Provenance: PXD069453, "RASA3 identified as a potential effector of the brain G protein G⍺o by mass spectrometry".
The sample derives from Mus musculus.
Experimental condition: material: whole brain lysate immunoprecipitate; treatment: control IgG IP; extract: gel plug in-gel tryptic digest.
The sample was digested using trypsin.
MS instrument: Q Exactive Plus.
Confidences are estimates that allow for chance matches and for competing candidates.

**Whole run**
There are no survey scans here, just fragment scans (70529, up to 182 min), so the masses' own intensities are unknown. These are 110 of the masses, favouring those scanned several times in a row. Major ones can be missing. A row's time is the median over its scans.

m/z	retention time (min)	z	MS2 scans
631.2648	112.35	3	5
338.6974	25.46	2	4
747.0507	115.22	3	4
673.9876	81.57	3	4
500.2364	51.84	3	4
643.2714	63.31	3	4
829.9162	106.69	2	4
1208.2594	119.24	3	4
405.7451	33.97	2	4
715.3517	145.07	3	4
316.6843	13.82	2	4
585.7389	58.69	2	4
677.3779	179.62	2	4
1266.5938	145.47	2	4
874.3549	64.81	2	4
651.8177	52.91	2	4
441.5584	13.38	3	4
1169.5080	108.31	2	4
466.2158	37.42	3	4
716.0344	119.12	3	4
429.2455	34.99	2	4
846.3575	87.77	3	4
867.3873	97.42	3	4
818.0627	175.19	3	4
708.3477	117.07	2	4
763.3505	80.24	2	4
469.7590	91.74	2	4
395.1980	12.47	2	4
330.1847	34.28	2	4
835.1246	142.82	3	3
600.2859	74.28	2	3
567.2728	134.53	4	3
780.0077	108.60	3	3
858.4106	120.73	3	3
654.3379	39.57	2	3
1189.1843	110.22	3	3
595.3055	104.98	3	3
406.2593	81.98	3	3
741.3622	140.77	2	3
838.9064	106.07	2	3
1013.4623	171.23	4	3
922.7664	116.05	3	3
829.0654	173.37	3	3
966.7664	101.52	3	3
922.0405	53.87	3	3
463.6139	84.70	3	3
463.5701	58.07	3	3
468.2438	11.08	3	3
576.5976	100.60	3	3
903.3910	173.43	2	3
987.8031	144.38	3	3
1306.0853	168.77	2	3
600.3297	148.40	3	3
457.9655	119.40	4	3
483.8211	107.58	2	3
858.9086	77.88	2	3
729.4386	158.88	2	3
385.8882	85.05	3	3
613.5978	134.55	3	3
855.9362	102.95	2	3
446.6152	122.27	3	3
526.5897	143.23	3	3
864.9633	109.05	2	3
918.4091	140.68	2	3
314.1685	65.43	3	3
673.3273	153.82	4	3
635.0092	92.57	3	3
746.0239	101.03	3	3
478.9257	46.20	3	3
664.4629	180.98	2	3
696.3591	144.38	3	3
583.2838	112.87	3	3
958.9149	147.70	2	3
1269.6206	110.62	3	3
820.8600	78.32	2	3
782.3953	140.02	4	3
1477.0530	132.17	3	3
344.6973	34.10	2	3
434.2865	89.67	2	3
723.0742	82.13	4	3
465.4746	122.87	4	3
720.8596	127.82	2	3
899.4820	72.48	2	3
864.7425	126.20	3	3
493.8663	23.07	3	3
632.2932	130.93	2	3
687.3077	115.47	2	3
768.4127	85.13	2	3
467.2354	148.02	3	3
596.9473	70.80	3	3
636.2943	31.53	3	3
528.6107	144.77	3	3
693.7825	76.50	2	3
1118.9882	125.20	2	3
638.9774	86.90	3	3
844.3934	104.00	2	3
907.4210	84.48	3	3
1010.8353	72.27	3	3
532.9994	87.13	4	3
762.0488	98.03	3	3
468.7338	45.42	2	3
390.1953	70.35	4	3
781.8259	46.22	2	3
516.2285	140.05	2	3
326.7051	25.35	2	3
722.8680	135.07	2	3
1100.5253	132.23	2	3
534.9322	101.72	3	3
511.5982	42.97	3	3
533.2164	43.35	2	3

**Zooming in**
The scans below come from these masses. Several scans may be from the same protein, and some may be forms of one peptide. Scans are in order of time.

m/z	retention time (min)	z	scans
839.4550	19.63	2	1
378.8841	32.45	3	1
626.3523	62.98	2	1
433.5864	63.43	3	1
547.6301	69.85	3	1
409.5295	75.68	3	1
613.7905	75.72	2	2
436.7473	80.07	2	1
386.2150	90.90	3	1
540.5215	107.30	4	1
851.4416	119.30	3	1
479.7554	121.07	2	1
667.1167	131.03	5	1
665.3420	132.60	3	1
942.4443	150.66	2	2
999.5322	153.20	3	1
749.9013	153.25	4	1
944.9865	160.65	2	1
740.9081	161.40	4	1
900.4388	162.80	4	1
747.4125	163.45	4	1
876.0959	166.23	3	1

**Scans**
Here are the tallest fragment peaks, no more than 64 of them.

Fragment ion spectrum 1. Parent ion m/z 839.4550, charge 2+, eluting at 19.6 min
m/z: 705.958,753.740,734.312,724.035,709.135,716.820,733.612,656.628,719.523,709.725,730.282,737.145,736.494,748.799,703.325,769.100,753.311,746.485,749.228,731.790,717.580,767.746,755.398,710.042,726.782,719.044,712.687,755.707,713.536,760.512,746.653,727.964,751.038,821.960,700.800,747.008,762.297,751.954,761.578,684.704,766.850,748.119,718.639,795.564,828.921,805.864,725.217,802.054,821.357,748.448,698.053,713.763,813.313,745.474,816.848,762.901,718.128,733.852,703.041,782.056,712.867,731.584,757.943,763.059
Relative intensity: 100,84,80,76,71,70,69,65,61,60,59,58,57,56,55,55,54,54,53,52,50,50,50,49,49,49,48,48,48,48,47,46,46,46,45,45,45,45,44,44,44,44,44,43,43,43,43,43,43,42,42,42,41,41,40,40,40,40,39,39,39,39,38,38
Annotated peaks: 734.312 [a8]; 762.297 [b8]
Proposed peptide: [Gln->pyro-Glu]-QSGYGGQTKPIFRKK 0.50
Source protein: Large ribosomal subunit protein eL42 (Rpl36a, P83882), if the peptide is right

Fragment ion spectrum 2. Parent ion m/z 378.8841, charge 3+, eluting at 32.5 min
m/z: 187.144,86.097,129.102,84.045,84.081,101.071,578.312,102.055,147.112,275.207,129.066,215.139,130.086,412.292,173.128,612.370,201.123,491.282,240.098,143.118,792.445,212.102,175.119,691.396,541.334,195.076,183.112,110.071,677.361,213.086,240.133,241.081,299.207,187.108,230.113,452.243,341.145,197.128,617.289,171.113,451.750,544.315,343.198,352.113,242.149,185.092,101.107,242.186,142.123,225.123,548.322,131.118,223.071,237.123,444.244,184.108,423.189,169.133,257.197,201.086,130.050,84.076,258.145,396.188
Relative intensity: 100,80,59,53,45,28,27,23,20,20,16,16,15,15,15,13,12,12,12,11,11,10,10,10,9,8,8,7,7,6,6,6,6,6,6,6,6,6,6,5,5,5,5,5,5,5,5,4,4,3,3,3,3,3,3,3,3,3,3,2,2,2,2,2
Annotated peaks: 84.045 [imm(E-H2O)]; 84.081 [imm(K-NH3)]; 86.097 [imm(L/I)]; 101.071 [imm(Q)]; 101.107 [imm(K)]; 102.055 [imm(E)]; 129.102 [y1-H2O]; 130.086 [y1-NH3]; 147.112 [y1]; 173.128 [int. LS-CO]; 183.112 [int. LS-H2O]; 187.144 [a2]; 197.128 [b2-H2O]; 201.123 [int. LS]; 212.102 [int. QT-H2O]; 215.139 [b2]; 230.113 [int. QT]; 240.133 [int. EK-H2O]; 242.149 [int. LQ]; 257.197 [y2-H2O]; 258.145 [int. EK]; 275.207 [y2]; 343.198 [b3]; 444.244 [b4]; 451.750 [y8-H2O 2+]; 452.243 [y8-NH3 2+]; 491.282 [y4]; 578.312 [y5]; 691.396 [y6]; 792.445 [y7]
Proposed peptide: TLQTLSSEKK 0.99
Source protein: Serine/threonine-protein kinase DCLK1 (Dclk1, Q9JLM8)

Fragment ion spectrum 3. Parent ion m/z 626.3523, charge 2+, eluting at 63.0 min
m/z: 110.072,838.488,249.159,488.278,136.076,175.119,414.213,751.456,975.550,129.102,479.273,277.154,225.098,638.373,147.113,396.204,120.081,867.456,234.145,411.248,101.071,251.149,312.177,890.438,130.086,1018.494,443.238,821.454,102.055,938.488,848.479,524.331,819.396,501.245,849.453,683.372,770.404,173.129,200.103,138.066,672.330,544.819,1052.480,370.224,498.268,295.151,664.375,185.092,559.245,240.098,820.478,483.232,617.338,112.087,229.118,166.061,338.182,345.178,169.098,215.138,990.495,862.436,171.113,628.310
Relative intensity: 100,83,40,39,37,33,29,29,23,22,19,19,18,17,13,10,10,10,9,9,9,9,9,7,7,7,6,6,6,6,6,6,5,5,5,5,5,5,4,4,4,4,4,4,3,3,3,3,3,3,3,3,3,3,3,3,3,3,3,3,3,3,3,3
Annotated peaks: 110.072 [imm(H)]; 112.087 [imm(R-NH3)]; 136.076 [imm(Y)]; 175.119 [y1]; 225.098 [int. HS]; 249.159 [a2]; 251.149 [int. LH]; 277.154 [b2]; 295.151 [y2-NH3]; 312.177 [y2]; 338.182 [int. LHS]; 396.204 [b3-H2O]; 411.248 [y3]; 414.213 [b3]; 479.273 [y8-H2O 2+]; 483.232 [b4-H2O]; 488.278 [y8 2+]; 501.245 [b4]; 524.331 [y4]; 544.819 [y9 2+]; 638.373 [y5]; 751.456 [y6]; 820.478 [y7-H2O]; 838.488 [y7]; 975.550 [y8]
Proposed peptide: YLHSLNIVHR 0.99
Source protein: Serine/threonine-protein kinase DCLK1 (Dclk1, Q9JLM8)

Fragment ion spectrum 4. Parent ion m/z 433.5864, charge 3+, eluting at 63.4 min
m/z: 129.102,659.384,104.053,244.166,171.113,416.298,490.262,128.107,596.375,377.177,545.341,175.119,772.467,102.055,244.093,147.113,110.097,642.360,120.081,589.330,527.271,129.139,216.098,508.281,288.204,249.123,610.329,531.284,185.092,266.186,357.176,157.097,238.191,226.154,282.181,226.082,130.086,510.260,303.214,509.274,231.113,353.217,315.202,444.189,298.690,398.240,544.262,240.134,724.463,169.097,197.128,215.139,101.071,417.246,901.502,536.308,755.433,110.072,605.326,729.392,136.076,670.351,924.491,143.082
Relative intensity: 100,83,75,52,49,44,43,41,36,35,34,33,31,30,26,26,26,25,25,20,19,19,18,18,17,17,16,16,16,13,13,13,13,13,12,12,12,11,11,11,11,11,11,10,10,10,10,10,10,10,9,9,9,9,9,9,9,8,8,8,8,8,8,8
Annotated peaks: 101.071 [a1]; 175.119 [y1]; 216.098 [a2]; 226.082 [b2-H2O]; 244.093 [b2]; 288.204 [y2]; 357.176 [b3]; 416.298 [y3]; 509.274 [b5-H2O]; 510.260 [b5-NH3]; 642.360 [y5-NH3]; 659.384 [y5]; 772.467 [y6]
Proposed peptide: QDLAVLQDKLR 0.99
Source protein: a variant or close relative of Disabled homolog 2-interacting protein (Dab2ip, Q3UHC7)

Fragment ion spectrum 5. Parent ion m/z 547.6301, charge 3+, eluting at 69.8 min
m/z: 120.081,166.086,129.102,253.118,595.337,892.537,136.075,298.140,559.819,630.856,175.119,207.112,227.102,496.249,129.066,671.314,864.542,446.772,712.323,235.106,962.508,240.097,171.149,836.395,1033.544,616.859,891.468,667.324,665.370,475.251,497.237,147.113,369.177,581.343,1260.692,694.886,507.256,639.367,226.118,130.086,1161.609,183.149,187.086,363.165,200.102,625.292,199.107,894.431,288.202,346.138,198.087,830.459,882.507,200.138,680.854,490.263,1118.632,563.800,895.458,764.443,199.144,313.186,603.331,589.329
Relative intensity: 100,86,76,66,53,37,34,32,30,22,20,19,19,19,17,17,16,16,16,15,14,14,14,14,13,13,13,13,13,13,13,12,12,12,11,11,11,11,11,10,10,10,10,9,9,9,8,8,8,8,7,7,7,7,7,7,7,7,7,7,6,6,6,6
Annotated peaks: -
Proposed peptide: none found

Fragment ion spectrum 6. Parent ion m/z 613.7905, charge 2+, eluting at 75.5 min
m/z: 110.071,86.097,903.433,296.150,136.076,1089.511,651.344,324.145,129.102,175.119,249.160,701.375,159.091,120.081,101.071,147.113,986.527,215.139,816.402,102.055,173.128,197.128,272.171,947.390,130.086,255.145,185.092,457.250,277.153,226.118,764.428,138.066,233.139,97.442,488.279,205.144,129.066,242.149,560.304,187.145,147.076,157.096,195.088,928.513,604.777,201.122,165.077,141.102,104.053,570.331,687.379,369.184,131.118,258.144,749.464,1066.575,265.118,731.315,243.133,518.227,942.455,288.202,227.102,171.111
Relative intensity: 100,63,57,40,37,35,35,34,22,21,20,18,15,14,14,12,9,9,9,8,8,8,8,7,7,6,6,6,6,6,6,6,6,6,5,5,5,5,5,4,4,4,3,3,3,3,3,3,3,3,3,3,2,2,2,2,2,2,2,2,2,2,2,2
Annotated peaks: 86.097 [imm(L/I)]; 104.053 [imm(M)]; 110.071 [imm(H)]; 159.091 [imm(W)]; 175.119 [y1]; 255.145 [y2-NH3]; 272.171 [y2]; 296.150 [a2]; 324.145 [b2]; 369.184 [y3-NH3]; 457.250 [y4]; 570.331 [y5]; 604.777 [prec-H2O 2+]; 701.375 [y6]; 816.402 [y7]; 903.433 [y8]; 1089.511 [y9]
Proposed peptide: HWSDMLANPR 0.99
Source protein: Synaptotagmin-1 (Syt1, P46096) (or a close relative)

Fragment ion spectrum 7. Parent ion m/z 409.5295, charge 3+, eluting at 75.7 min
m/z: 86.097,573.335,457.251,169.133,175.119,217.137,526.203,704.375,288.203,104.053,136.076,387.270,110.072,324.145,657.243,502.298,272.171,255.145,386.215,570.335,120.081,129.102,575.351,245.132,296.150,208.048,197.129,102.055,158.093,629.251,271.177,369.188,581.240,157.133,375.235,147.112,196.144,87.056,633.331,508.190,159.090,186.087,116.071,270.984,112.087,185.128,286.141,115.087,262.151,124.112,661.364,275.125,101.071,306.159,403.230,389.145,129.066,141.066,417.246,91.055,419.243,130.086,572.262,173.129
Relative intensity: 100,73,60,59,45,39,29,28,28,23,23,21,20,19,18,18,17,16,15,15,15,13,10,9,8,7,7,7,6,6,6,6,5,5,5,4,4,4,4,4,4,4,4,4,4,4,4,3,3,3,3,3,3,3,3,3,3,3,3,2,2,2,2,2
Same neutral mass as scan 6, at another charge and at about the same time. Shared peaks include that scan's b2, y1, y2, y4 and y5.
Annotated peaks: 86.097 [imm(L/I)]; 87.056 [imm(N)]; 104.053 [imm(M)]; 110.072 [imm(H)]; 112.087 [imm(R-NH3)]; 157.133 [int. LA-CO]; 158.093 [y1-NH3]; 159.090 [imm(W)]; 175.119 [y1]; 185.128 [int. LA]; 186.087 [int. AN]; 217.137 [int. ML-CO]; 245.132 [int. ML]; 255.145 [y2-NH3]; 272.171 [y2]; 296.150 [a2]; 324.145 [b2]; 369.188 [y3-NH3]; 386.215 [y3]; 389.145 [int. WSD]; 457.251 [y4]; 508.190 [b4-H2O]; 526.203 [b4]; 570.335 [y5]; 629.251 [a5]; 657.243 [b5]
Proposed peptide: HWSDMLANPR 0.99
Source protein: Synaptotagmin-1 (Syt1, P46096) (or a close relative)

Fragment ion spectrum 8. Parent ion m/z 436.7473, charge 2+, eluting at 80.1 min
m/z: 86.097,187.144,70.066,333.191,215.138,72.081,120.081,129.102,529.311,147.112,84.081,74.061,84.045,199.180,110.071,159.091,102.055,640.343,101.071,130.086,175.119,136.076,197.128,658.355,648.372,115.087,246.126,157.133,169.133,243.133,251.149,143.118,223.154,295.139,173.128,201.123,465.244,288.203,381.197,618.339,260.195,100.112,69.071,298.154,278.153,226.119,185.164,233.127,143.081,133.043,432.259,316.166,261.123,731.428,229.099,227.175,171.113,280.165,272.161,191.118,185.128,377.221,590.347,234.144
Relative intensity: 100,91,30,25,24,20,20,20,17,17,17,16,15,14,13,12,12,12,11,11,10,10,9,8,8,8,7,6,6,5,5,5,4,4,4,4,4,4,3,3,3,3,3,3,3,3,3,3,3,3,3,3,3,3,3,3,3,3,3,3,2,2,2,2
Annotated peaks: 70.066 [imm(P)]; 72.081 [imm(V)]; 74.061 [a1]; 84.045 [imm(E-H2O)]; 84.081 [imm(K-NH3)]; 86.097 [imm(L/I)]; 102.055 [imm(E)]; 129.102 [y1-H2O]; 130.086 [y1-NH3]; 147.112 [y1]; 159.091 [imm(W)]; 187.144 [a2]; 197.128 [b2-H2O]; 215.138 [b2]; 243.133 [int. LE]; 316.166 [y2-NH3]; 333.191 [y2]; 377.221 [y6-H2O 2+]; 432.259 [y3]; 529.311 [y4]; 640.343 [y5-H2O]; 658.355 [y5]
Proposed peptide: TLEPVWK 0.99
Source protein: Rab11 family-interacting protein 2 (Rab11fip2, G3XA57)

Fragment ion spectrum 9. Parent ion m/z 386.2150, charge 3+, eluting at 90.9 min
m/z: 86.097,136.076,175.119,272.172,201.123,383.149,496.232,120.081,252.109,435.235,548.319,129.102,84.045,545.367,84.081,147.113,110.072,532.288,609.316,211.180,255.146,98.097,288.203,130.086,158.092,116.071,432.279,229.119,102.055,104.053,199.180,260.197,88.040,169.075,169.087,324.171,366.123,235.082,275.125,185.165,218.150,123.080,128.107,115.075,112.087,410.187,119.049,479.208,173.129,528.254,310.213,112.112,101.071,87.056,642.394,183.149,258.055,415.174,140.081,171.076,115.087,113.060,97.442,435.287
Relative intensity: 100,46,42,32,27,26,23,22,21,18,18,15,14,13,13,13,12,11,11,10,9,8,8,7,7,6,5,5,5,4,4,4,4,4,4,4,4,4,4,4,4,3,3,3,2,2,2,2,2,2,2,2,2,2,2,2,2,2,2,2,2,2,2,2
Annotated peaks: 86.097 [imm(L/I)]; 87.056 [a1]; 104.053 [imm(M)]; 110.072 [imm(H)]; 112.087 [imm(R-NH3)]; 136.076 [imm(Y)]; 158.092 [y1-NH3]; 175.119 [y1]; 235.082 [b2-NH3]; 252.109 [b2]; 255.146 [y2-NH3]; 272.172 [y2]; 366.123 [b3-NH3]; 383.149 [b3]; 435.235 [y3]; 479.208 [b4-NH3]; 496.232 [b4]; 548.319 [y4]; 609.316 [b5]
Proposed peptide: NHMLLLYPR 0.99
Source protein: WD repeat-containing protein 11 (Wdr11, Q8K1X1)

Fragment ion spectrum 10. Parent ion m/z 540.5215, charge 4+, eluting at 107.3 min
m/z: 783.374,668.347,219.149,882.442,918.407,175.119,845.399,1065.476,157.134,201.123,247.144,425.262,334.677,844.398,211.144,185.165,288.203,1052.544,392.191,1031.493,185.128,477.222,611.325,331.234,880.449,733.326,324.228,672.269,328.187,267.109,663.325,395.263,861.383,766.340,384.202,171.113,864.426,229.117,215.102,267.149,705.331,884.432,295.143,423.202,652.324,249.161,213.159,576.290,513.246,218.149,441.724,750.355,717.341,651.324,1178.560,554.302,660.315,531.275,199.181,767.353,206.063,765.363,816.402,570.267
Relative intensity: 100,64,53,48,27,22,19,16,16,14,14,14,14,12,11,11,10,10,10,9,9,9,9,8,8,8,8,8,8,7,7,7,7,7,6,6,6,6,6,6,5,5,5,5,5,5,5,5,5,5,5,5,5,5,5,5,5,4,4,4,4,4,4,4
Annotated peaks: 171.113 [int. GL]; 175.119 [y1]; 185.165 [int. LV-CO]; 213.159 [int. LV]; 215.102 [int. VD]; 219.149 [a2]; 247.144 [b2]; 267.109 [int. HE]; 267.149 [int. FF-CO]; 288.203 [y2]; 295.143 [int. FF]; 328.187 [int. LVD]; 334.677 [y6 2+]; 384.202 [int. FVH]; 392.191 [y7 2+]; 425.262 [y3]; 441.724 [y8 2+]; 513.246 [int. FVHE]; 531.275 [int. FFVH]; 554.302 [y4]; 611.325 [y5]; 651.324 [y6-NH3]; 668.347 [y6]; 765.363 [y14 2+]; 766.340 [y7-NH3]; 783.374 [y7]; 816.402 [b7]; 864.426 [y8-H2O]; 882.442 [y8]; 1052.544 [y10]
Proposed peptide: VFFVHEGYQGLVDGGEHIR 0.99
Source protein: ATP-dependent 6-phosphofructokinase, muscle type (Pfkm, P47857)

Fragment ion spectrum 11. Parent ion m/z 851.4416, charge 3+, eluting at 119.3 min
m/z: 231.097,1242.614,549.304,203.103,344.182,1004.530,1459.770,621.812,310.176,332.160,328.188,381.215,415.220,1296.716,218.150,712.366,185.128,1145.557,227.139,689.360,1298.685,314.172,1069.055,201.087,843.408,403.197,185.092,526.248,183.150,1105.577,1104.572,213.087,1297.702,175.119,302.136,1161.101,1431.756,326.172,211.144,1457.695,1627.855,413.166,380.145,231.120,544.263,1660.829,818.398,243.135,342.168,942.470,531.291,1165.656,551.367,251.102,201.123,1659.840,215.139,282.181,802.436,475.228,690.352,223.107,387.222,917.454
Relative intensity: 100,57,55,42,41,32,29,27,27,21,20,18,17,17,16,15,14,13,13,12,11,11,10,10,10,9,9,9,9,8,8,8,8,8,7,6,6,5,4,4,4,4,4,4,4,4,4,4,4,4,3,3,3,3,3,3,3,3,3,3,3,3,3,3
Annotated peaks: -
Proposed peptide: not identified

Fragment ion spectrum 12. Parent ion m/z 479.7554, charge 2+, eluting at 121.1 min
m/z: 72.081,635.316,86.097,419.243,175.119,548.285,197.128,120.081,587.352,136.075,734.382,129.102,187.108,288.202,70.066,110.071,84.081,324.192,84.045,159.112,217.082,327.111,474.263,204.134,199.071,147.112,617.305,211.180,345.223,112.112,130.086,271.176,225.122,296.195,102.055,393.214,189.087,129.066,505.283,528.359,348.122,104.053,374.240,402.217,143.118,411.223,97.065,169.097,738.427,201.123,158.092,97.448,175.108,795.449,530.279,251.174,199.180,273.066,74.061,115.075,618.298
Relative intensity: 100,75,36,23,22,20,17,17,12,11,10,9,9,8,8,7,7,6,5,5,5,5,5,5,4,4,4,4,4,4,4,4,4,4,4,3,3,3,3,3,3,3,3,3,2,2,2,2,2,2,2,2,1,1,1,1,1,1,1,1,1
Annotated peaks: 72.081 [imm(V)]; 84.045 [a1]; 86.097 [imm(L/I)]; 102.055 [imm(E)]; 104.053 [imm(M)]; 158.092 [y1-NH3]; 159.112 [int. VS-CO]; 169.097 [int. VS-H2O]; 175.119 [y1]; 187.108 [int. VS]; 189.087 [int. SE-CO]; 197.128 [a2]; 199.071 [int. SE-H2O]; 217.082 [int. SE]; 225.122 [b2]; 271.176 [y2-NH3]; 288.202 [y2]; 296.195 [a3]; 324.192 [b3]; 348.122 [int. SEM]; 393.214 [b4-H2O]; 402.217 [y3-NH3]; 411.223 [b4]; 419.243 [y3]; 530.279 [y4-H2O]; 548.285 [y4]; 617.305 [y5-H2O]; 618.298 [y5-NH3]; 635.316 [y5]; 734.382 [y6]
Proposed peptide: [Gln->pyro-Glu]-QIVSEMLR 0.99
Source protein: AP-2 complex subunit alpha-1 (Ap2a1, P17426)

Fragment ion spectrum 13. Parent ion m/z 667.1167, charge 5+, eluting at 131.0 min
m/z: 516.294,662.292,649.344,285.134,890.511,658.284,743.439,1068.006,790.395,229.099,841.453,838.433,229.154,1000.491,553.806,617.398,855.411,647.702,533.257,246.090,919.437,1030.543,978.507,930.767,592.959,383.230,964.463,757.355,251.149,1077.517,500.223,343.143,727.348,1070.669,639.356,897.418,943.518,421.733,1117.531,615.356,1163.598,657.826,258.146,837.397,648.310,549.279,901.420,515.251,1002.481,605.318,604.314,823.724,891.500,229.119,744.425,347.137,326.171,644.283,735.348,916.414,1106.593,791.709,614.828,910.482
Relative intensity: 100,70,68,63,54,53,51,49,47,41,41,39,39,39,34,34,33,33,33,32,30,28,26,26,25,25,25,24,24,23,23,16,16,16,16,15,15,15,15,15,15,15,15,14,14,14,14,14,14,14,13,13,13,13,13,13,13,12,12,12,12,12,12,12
Annotated peaks: 258.146 [y2-H2O]; 343.143 [int. PMN]; 347.137 [int. MNT]; 515.251 [y4-H2O]; 533.257 [y4]; 644.283 [y5-H2O]; 658.284 [int. PMNTVD]; 662.292 [y5]; 757.355 [b7]; 790.395 [y6]; 897.418 [y22 3+]; 901.420 [y7-H2O]; 919.437 [y7]; 1068.006 [y17 2+]; 1077.517 [y9]; 1117.531 [y18 2+]
Proposed peptide: VPMNTVDFGHVTEEWRDLQSAEKEEQEK 0.90
Source protein: Synaptotagmin-1 (Syt1, P46096)

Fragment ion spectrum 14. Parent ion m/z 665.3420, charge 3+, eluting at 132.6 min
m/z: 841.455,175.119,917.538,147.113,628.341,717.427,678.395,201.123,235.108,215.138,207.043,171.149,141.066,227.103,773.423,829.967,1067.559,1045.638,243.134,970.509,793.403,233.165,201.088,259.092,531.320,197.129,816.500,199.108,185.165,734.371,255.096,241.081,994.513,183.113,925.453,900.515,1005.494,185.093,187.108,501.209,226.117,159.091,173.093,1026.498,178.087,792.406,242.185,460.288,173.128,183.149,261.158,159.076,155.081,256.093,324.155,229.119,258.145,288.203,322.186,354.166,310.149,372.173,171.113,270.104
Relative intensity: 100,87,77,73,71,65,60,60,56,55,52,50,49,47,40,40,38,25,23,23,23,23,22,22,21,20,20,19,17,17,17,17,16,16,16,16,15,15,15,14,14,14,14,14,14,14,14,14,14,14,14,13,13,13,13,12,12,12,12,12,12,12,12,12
Annotated peaks: -
Proposed peptide: no reliable match

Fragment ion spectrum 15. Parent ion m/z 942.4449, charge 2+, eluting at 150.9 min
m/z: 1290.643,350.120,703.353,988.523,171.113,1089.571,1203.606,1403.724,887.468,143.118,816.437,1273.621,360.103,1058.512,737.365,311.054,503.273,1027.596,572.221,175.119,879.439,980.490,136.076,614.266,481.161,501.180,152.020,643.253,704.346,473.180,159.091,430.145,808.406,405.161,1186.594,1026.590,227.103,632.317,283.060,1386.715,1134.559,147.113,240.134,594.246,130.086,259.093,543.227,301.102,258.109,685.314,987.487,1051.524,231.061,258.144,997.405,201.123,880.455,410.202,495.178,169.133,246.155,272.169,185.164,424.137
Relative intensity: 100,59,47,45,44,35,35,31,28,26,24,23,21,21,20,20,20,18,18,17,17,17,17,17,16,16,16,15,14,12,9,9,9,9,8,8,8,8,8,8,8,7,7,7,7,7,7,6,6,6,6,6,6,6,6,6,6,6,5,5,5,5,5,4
Annotated peaks: -
Proposed peptide: no peptide assigned

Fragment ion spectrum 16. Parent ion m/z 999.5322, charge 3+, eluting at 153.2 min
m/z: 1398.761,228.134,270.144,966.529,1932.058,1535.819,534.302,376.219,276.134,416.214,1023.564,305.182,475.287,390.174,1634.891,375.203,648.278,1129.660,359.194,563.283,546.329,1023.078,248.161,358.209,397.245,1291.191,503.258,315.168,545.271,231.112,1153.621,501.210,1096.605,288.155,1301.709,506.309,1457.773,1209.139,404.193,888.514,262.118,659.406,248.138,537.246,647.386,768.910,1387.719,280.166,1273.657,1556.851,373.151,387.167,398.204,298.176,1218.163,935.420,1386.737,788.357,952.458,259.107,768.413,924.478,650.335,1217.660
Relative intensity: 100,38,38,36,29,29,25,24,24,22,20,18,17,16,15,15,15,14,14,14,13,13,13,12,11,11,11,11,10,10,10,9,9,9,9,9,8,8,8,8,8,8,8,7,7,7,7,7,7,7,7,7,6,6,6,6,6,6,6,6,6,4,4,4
Annotated peaks: 228.134 [int. VQ]; 248.138 [int. QF-CO]; 248.161 [y2]; 262.118 [int. NF]; 270.144 [b3-H2O]; 276.134 [int. QF]; 280.166 [int. PTV-H2O]; 288.155 [b3]; 298.176 [int. PTV]; 315.168 [int. SVQ]; 358.209 [y3-H2O]; 359.194 [y3-NH3]; 375.203 [int. VQF]; 376.219 [y3]; 397.245 [int. PTVV]; 398.204 [b4-H2O]; 404.193 [int. QFQ]; 416.214 [b4]; 475.287 [y4]; 503.258 [int. VQFQ]; 534.302 [int. PTVVH]; 537.246 [int. FQNF]; 545.271 [b5-H2O]; 546.329 [y5]; 563.283 [b5]; 659.406 [y6]; 768.413 [y14 2+]; 768.910 [y14 2+ M+1]; 788.357 [b7-NH3]; 888.514 [y8]; 935.420 [b8-NH3]; 952.458 [b8]; 966.529 [y18 2+]; 1023.078 [y19 2+]; 1096.605 [y20 2+]; 1129.660 [y10]; 1153.621 [y21 2+]; 1209.139 [y22-NH3 2+]; 1217.660 [y22 2+]; 1218.163 [y22 2+ M+1]; 1291.191 [y23 2+]; 1301.709 [y12]; 1398.761 [y13]; 1535.819 [y14]; 1634.891 [y15]; 1932.058 [y18]
Proposed peptide: TSVQFQNFLPTVVHPGDLQTQLAVQTK 0.99
Source protein: AP-2 complex subunit alpha-1 (Ap2a1, P17426)

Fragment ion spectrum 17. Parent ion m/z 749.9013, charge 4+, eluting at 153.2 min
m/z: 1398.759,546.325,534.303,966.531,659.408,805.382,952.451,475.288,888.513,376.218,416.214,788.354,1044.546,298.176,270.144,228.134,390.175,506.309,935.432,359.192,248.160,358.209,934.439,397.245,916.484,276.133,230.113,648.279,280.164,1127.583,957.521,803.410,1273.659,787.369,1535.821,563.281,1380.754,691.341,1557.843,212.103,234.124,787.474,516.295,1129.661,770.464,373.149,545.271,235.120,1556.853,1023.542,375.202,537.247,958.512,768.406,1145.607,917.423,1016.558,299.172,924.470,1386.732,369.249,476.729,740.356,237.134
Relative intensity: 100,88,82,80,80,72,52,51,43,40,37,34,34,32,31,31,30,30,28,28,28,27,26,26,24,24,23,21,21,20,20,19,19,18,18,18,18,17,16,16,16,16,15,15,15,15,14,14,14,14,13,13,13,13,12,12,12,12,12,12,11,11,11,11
The same neutral mass as scan 16, at another charge and at about the same time. Recurring here: scan 16's y5, y6, y8, y10, y13, y14, y14 2+ and y18 2+.
Annotated peaks: 212.103 [int. QT-H2O]; 228.134 [int. VQ]; 230.113 [int. QT]; 235.120 [int. HP]; 237.134 [int. VH]; 248.160 [y2]; 270.144 [b3-H2O]; 276.133 [int. QF]; 280.164 [int. PTV-H2O]; 298.176 [int. PTV]; 299.172 [int. AVQ]; 358.209 [y3-H2O]; 359.192 [y3-NH3]; 375.202 [int. VQF]; 376.218 [y3]; 390.175 [int. FQN]; 397.245 [int. PTVV]; 416.214 [b4]; 475.288 [y4]; 534.303 [int. PTVVH]; 537.247 [int. FQNF]; 545.271 [b5-H2O]; 546.325 [y5]; 563.281 [b5]; 659.408 [y6]; 691.341 [b6]; 768.406 [y14 2+]; 787.369 [b7-H2O]; 787.474 [y7]; 788.354 [b7-NH3]; 805.382 [b7]; 888.513 [y8]; 934.439 [b8-H2O]; 935.432 [b8-NH3]; 952.451 [b8]; 957.521 [y18-H2O 2+]; 966.531 [y18 2+]; 1129.661 [y10]; 1380.754 [y13-H2O]; 1398.759 [y13]; 1535.821 [y14]
Proposed peptide: TSVQFQNFLPTVVHPGDLQTQLAVQTK 0.99
Source protein: AP-2 complex subunit alpha-1 (Ap2a1, P17426)

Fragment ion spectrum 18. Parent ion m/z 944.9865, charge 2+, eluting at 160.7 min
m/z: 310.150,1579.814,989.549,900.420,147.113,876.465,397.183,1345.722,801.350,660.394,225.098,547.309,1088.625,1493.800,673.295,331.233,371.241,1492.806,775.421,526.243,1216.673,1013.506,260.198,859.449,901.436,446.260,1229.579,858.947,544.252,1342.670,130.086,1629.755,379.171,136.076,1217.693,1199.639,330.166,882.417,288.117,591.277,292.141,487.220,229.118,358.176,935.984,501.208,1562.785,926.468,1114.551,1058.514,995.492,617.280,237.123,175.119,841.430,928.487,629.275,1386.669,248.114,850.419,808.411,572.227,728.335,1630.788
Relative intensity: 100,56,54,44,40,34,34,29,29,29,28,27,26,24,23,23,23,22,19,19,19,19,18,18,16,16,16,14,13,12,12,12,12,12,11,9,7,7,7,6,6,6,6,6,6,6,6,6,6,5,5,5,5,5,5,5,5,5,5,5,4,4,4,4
Annotated peaks: 130.086 [y1-NH3]; 147.113 [y1]; 225.098 [int. HS]; 229.118 [int. DI]; 260.198 [y2]; 288.117 [int. TDA]; 292.141 [b3-H2O]; 310.150 [b3]; 330.166 [int. LTD]; 331.233 [y3]; 379.171 [b4-H2O]; 397.183 [b4]; 446.260 [y4]; 501.208 [int. HSFE]; 526.243 [b5-H2O]; 544.252 [b5]; 547.309 [y5]; 660.394 [y6]; 673.295 [b6]; 775.421 [y7]; 801.350 [b7]; 850.419 [y15-NH3 2+]; 858.947 [y15 2+]; 859.449 [y8-NH3]; 876.465 [y8]; 882.417 [b8-H2O]; 900.420 [b8]; 935.984 [prec-H2O 2+]; 989.549 [y9]; 995.492 [b9-H2O]; 1013.506 [b9]; 1088.625 [y10]; 1114.551 [b10]; 1199.639 [y11-NH3]; 1216.673 [y11]; 1229.579 [b11]; 1342.670 [b12]; 1345.722 [y12]; 1492.806 [y13]; 1493.800 [y13 M+1]; 1562.785 [y14-NH3]; 1579.814 [y14]; 1629.755 [b15]
Proposed peptide: TAHSFEQVLTDITDAIK 0.99
Source protein: Serine/threonine-protein kinase DCLK1 (Dclk1, Q9JLM8)

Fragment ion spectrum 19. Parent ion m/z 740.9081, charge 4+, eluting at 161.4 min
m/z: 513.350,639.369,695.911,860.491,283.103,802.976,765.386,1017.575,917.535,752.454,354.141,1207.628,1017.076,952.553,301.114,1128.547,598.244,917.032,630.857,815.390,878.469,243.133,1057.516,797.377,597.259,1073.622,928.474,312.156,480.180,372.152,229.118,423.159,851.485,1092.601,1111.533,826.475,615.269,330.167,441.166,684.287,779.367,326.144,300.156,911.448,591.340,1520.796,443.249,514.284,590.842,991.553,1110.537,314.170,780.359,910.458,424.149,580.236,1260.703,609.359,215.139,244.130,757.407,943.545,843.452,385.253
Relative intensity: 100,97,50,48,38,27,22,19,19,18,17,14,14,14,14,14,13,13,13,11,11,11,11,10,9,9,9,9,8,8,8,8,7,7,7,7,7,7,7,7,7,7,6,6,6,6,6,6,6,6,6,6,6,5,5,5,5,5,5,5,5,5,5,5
Annotated peaks: 215.139 [int. TI]; 229.118 [int. LD]; 243.133 [int. LE]; 244.130 [int. DK]; 283.103 [b3-H2O]; 300.156 [int. ALD]; 301.114 [b3]; 312.156 [int. LDT-H2O]; 314.170 [int. LEA]; 330.167 [int. LDT]; 354.141 [b4-H2O]; 372.152 [b4]; 385.253 [y3]; 443.249 [int. SLLE]; 513.350 [y4]; 590.842 [y10 2+]; 591.340 [y10 2+ M+1]; 597.259 [b7-H2O]; 598.244 [b7-NH3]; 615.269 [b7]; 630.857 [y11-NH3 2+]; 639.369 [y11 2+]; 684.287 [b8-H2O]; 695.911 [y12 2+]; 752.454 [y13 2+]; 797.377 [b9-H2O]; 802.976 [y14 2+]; 815.390 [b9]; 826.475 [y7]; 851.485 [y15-H2O 2+]; 860.491 [y15 2+]; 910.458 [b10-H2O]; 911.448 [b10-NH3]; 917.032 [y16 2+]; 917.535 [y16 2+ M+1]; 928.474 [b10]; 943.545 [y17-H2O 2+]; 952.553 [y17 2+]; 1017.076 [y18 2+]; 1017.575 [y18 2+ M+1]; 1057.516 [b11]; 1073.622 [y19 2+]; 1110.537 [b12-H2O]; 1111.533 [b12-NH3]; 1128.547 [b12]; 1260.703 [y11-NH3]
Proposed peptide: EGNASGVSLLEALDTILPPTRPTDKPLR 0.99
Source protein: Elongation factor 1-alpha 2 (Eef1a2, P62631)

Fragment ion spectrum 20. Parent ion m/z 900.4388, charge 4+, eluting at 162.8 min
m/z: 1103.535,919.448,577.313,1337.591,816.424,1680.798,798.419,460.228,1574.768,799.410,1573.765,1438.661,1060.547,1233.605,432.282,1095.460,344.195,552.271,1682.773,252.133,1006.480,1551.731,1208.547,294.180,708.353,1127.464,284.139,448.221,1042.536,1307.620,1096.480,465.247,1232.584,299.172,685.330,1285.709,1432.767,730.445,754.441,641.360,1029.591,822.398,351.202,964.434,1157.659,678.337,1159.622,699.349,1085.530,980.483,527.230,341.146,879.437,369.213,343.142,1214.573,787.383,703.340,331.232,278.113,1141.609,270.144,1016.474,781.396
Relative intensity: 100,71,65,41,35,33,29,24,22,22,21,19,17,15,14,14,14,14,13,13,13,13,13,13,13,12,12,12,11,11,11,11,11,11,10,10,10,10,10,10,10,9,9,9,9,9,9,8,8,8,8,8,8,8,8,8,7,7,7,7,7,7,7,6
Annotated peaks: 252.133 [int. PAT-H2O]; 270.144 [int. PAT]; 278.113 [int. YN]; 284.139 [int. PW]; 294.180 [y2]; 343.142 [int. PNM]; 344.195 [int. VPF]; 369.213 [int. PATV]; 448.221 [b4]; 460.228 [y7 2+]; 527.230 [int. PSPNM]; 552.271 [y9 2+]; 577.313 [y4]; 678.337 [int. PISGWH]; 699.349 [b7-H2O]; 708.353 [y5]; 798.419 [b8-H2O]; 816.424 [b8]; 822.398 [y6]; 919.448 [y7]; 1006.480 [y8]; 1042.536 [b10-H2O]; 1060.547 [b10]; 1085.530 [y9-H2O]; 1103.535 [y9]; 1141.609 [b11-H2O]; 1159.622 [b11]; 1214.573 [y10-H2O]; 1232.584 [y10]; 1551.731 [b29-NH3 2+]
Proposed peptide: IGYNPATVPFVPISGWHGDNMLEPSPNMPWFK 0.90
Source protein: Elongation factor 1-alpha 2 (Eef1a2, P62631)

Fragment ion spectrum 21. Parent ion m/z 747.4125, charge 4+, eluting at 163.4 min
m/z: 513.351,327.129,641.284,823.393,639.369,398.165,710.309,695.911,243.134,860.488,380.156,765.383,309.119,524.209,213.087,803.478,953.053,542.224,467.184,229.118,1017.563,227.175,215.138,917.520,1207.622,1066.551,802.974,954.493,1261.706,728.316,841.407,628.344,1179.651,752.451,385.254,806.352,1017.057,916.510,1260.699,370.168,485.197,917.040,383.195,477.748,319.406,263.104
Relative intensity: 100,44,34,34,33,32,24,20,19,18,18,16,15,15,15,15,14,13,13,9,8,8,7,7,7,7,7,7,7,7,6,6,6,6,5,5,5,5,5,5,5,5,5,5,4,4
Relative to scan 19, this peptide measures about 26.02 Da heavier. Shared peaks include that scan's y4, y11 2+, y12 2+, y13 2+, y14 2+, y15 2+, y16 2+ and y18 2+. Shifted by that mass: scan 19's b3 to 327.129, b4 to 398.165, b7 to 641.284, b9 to 841.407, b10 to 954.493.
Annotated peaks: 213.087 [b2]; 215.138 [int. TI]; 227.175 [int. LL]; 229.118 [int. LD]; 243.134 [int. LE]; 309.119 [b3-H2O]; 327.129 [b3]; 370.168 [a4]; 380.156 [b4-H2O]; 385.254 [y3]; 398.165 [b4]; 467.184 [b5-H2O]; 485.197 [b5]; 513.351 [y4]; 524.209 [b6-H2O]; 542.224 [b6]; 639.369 [y11 2+]; 641.284 [b7]; 695.911 [y12 2+]; 710.309 [b8-H2O]; 728.316 [b8]; 752.451 [y13 2+]; 802.974 [y14 2+]; 823.393 [b9-H2O]; 841.407 [b9]; 860.488 [y15 2+]; 917.040 [y16 2+]; 954.493 [b10]; 1017.057 [y18 2+]; 1017.563 [y18 2+ M+1]; 1260.699 [y11-NH3]; 1261.706 [y11-NH3 M+1]
Proposed peptide: [Delta:H(2)C(2)]-EGNASGVSLLEALDTILPPTRPTDKPLR 0.90
Source protein: Elongation factor 1-alpha 2 (Eef1a2, P62631)

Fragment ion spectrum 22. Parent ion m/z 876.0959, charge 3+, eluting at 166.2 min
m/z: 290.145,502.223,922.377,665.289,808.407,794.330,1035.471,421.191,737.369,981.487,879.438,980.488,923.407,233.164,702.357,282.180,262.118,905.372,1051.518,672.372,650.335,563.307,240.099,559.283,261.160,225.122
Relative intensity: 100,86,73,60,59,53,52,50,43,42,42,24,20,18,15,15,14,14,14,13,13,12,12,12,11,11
Annotated peaks: 233.164 [a2]; 261.160 [b2]; 262.118 [int. FN]; 282.180 [int. PAI]; 290.145 [y2]; 421.191 [b3]; 502.223 [y4]; 559.283 [int. PSLFN]; 665.289 [y5]; 672.372 [int. PSLFNL]; 702.357 [b6]; 794.330 [y6]; 905.372 [y7-NH3]; 922.377 [y7]; 1035.471 [y8]
Proposed peptide: FLC[Carbamidomethyl]PAIMSPSLFNLLQEYPDDR 0.90
Source protein: Disabled homolog 2-interacting protein (Dab2ip, Q3UHC7)

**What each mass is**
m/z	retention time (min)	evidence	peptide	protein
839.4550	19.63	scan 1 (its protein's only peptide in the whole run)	[Gln->pyro-Glu]-QSGYGGQTKPIFRKK (uncertain)	Rpl36a, if the peptide is right (rests on one peptide)
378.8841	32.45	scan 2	TLQTLSSEKK	Dclk1
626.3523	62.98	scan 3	YLHSLNIVHR	Dclk1
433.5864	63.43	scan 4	QDLAVLQDKLR	a variant or close relative of Dab2ip
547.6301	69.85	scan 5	unknown	-
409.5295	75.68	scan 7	HWSDMLANPR	Syt1 (or a close relative)
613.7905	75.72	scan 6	HWSDMLANPR	Syt1 (or a close relative)
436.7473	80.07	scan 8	TLEPVWK	Rab11fip2
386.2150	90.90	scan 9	NHMLLLYPR	Wdr11
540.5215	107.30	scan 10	VFFVHEGYQGLVDGGEHIR	Pfkm
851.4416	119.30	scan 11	unknown	-
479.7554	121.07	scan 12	[Gln->pyro-Glu]-QIVSEMLR	Ap2a1
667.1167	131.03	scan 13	VPMNTVDFGHVTEEWRDLQSAEKEEQEK	Syt1
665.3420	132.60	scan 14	unknown	-
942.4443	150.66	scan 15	unknown	-
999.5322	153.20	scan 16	TSVQFQNFLPTVVHPGDLQTQLAVQTK	Ap2a1
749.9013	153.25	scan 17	TSVQFQNFLPTVVHPGDLQTQLAVQTK	Ap2a1
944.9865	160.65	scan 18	TAHSFEQVLTDITDAIK	Dclk1
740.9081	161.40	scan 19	EGNASGVSLLEALDTILPPTRPTDKPLR	Eef1a2
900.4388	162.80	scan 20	IGYNPATVPFVPISGWHGDNMLEPSPNMPWFK	Eef1a2
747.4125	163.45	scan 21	[Delta:H(2)C(2)]-EGNASGVSLLEALDTILPPTRPTDKPLR	Eef1a2
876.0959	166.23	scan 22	FLC[Carbamidomethyl]PAIMSPSLFNLLQEYPDDR	Dab2ip

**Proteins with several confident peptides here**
- Scans 2, 3 and 18: 3 peptides of Serine/threonine-protein kinase DCLK1 (Dclk1, Q9JLM8). These scans cover residues 46-55, 209-225 and 517-526 of its 756 residues.
- Scans 4 and 22: 2 peptides of Disabled homolog 2-interacting protein (Dab2ip, Q3UHC7) or of its close relatives.
- Scans 6, 7 and 13: 2 peptides of Synaptotagmin-1 (Syt1, P46096). These scans cover residues 245-272 and 389-398 of its 421 residues. 1 of the peptides could also come from a close relative.
- Scans 12, 16 and 17: 2 peptides of AP-2 complex subunit alpha-1 (Ap2a1, P17426). These scans cover residues 404-411 and 784-810 of its 977 residues.
- Scans 19, 20 and 21: 2 peptides of Elongation factor 1-alpha 2 (Eef1a2, P62631). These scans cover residues 181-212 and 220-247 of its 463 residues.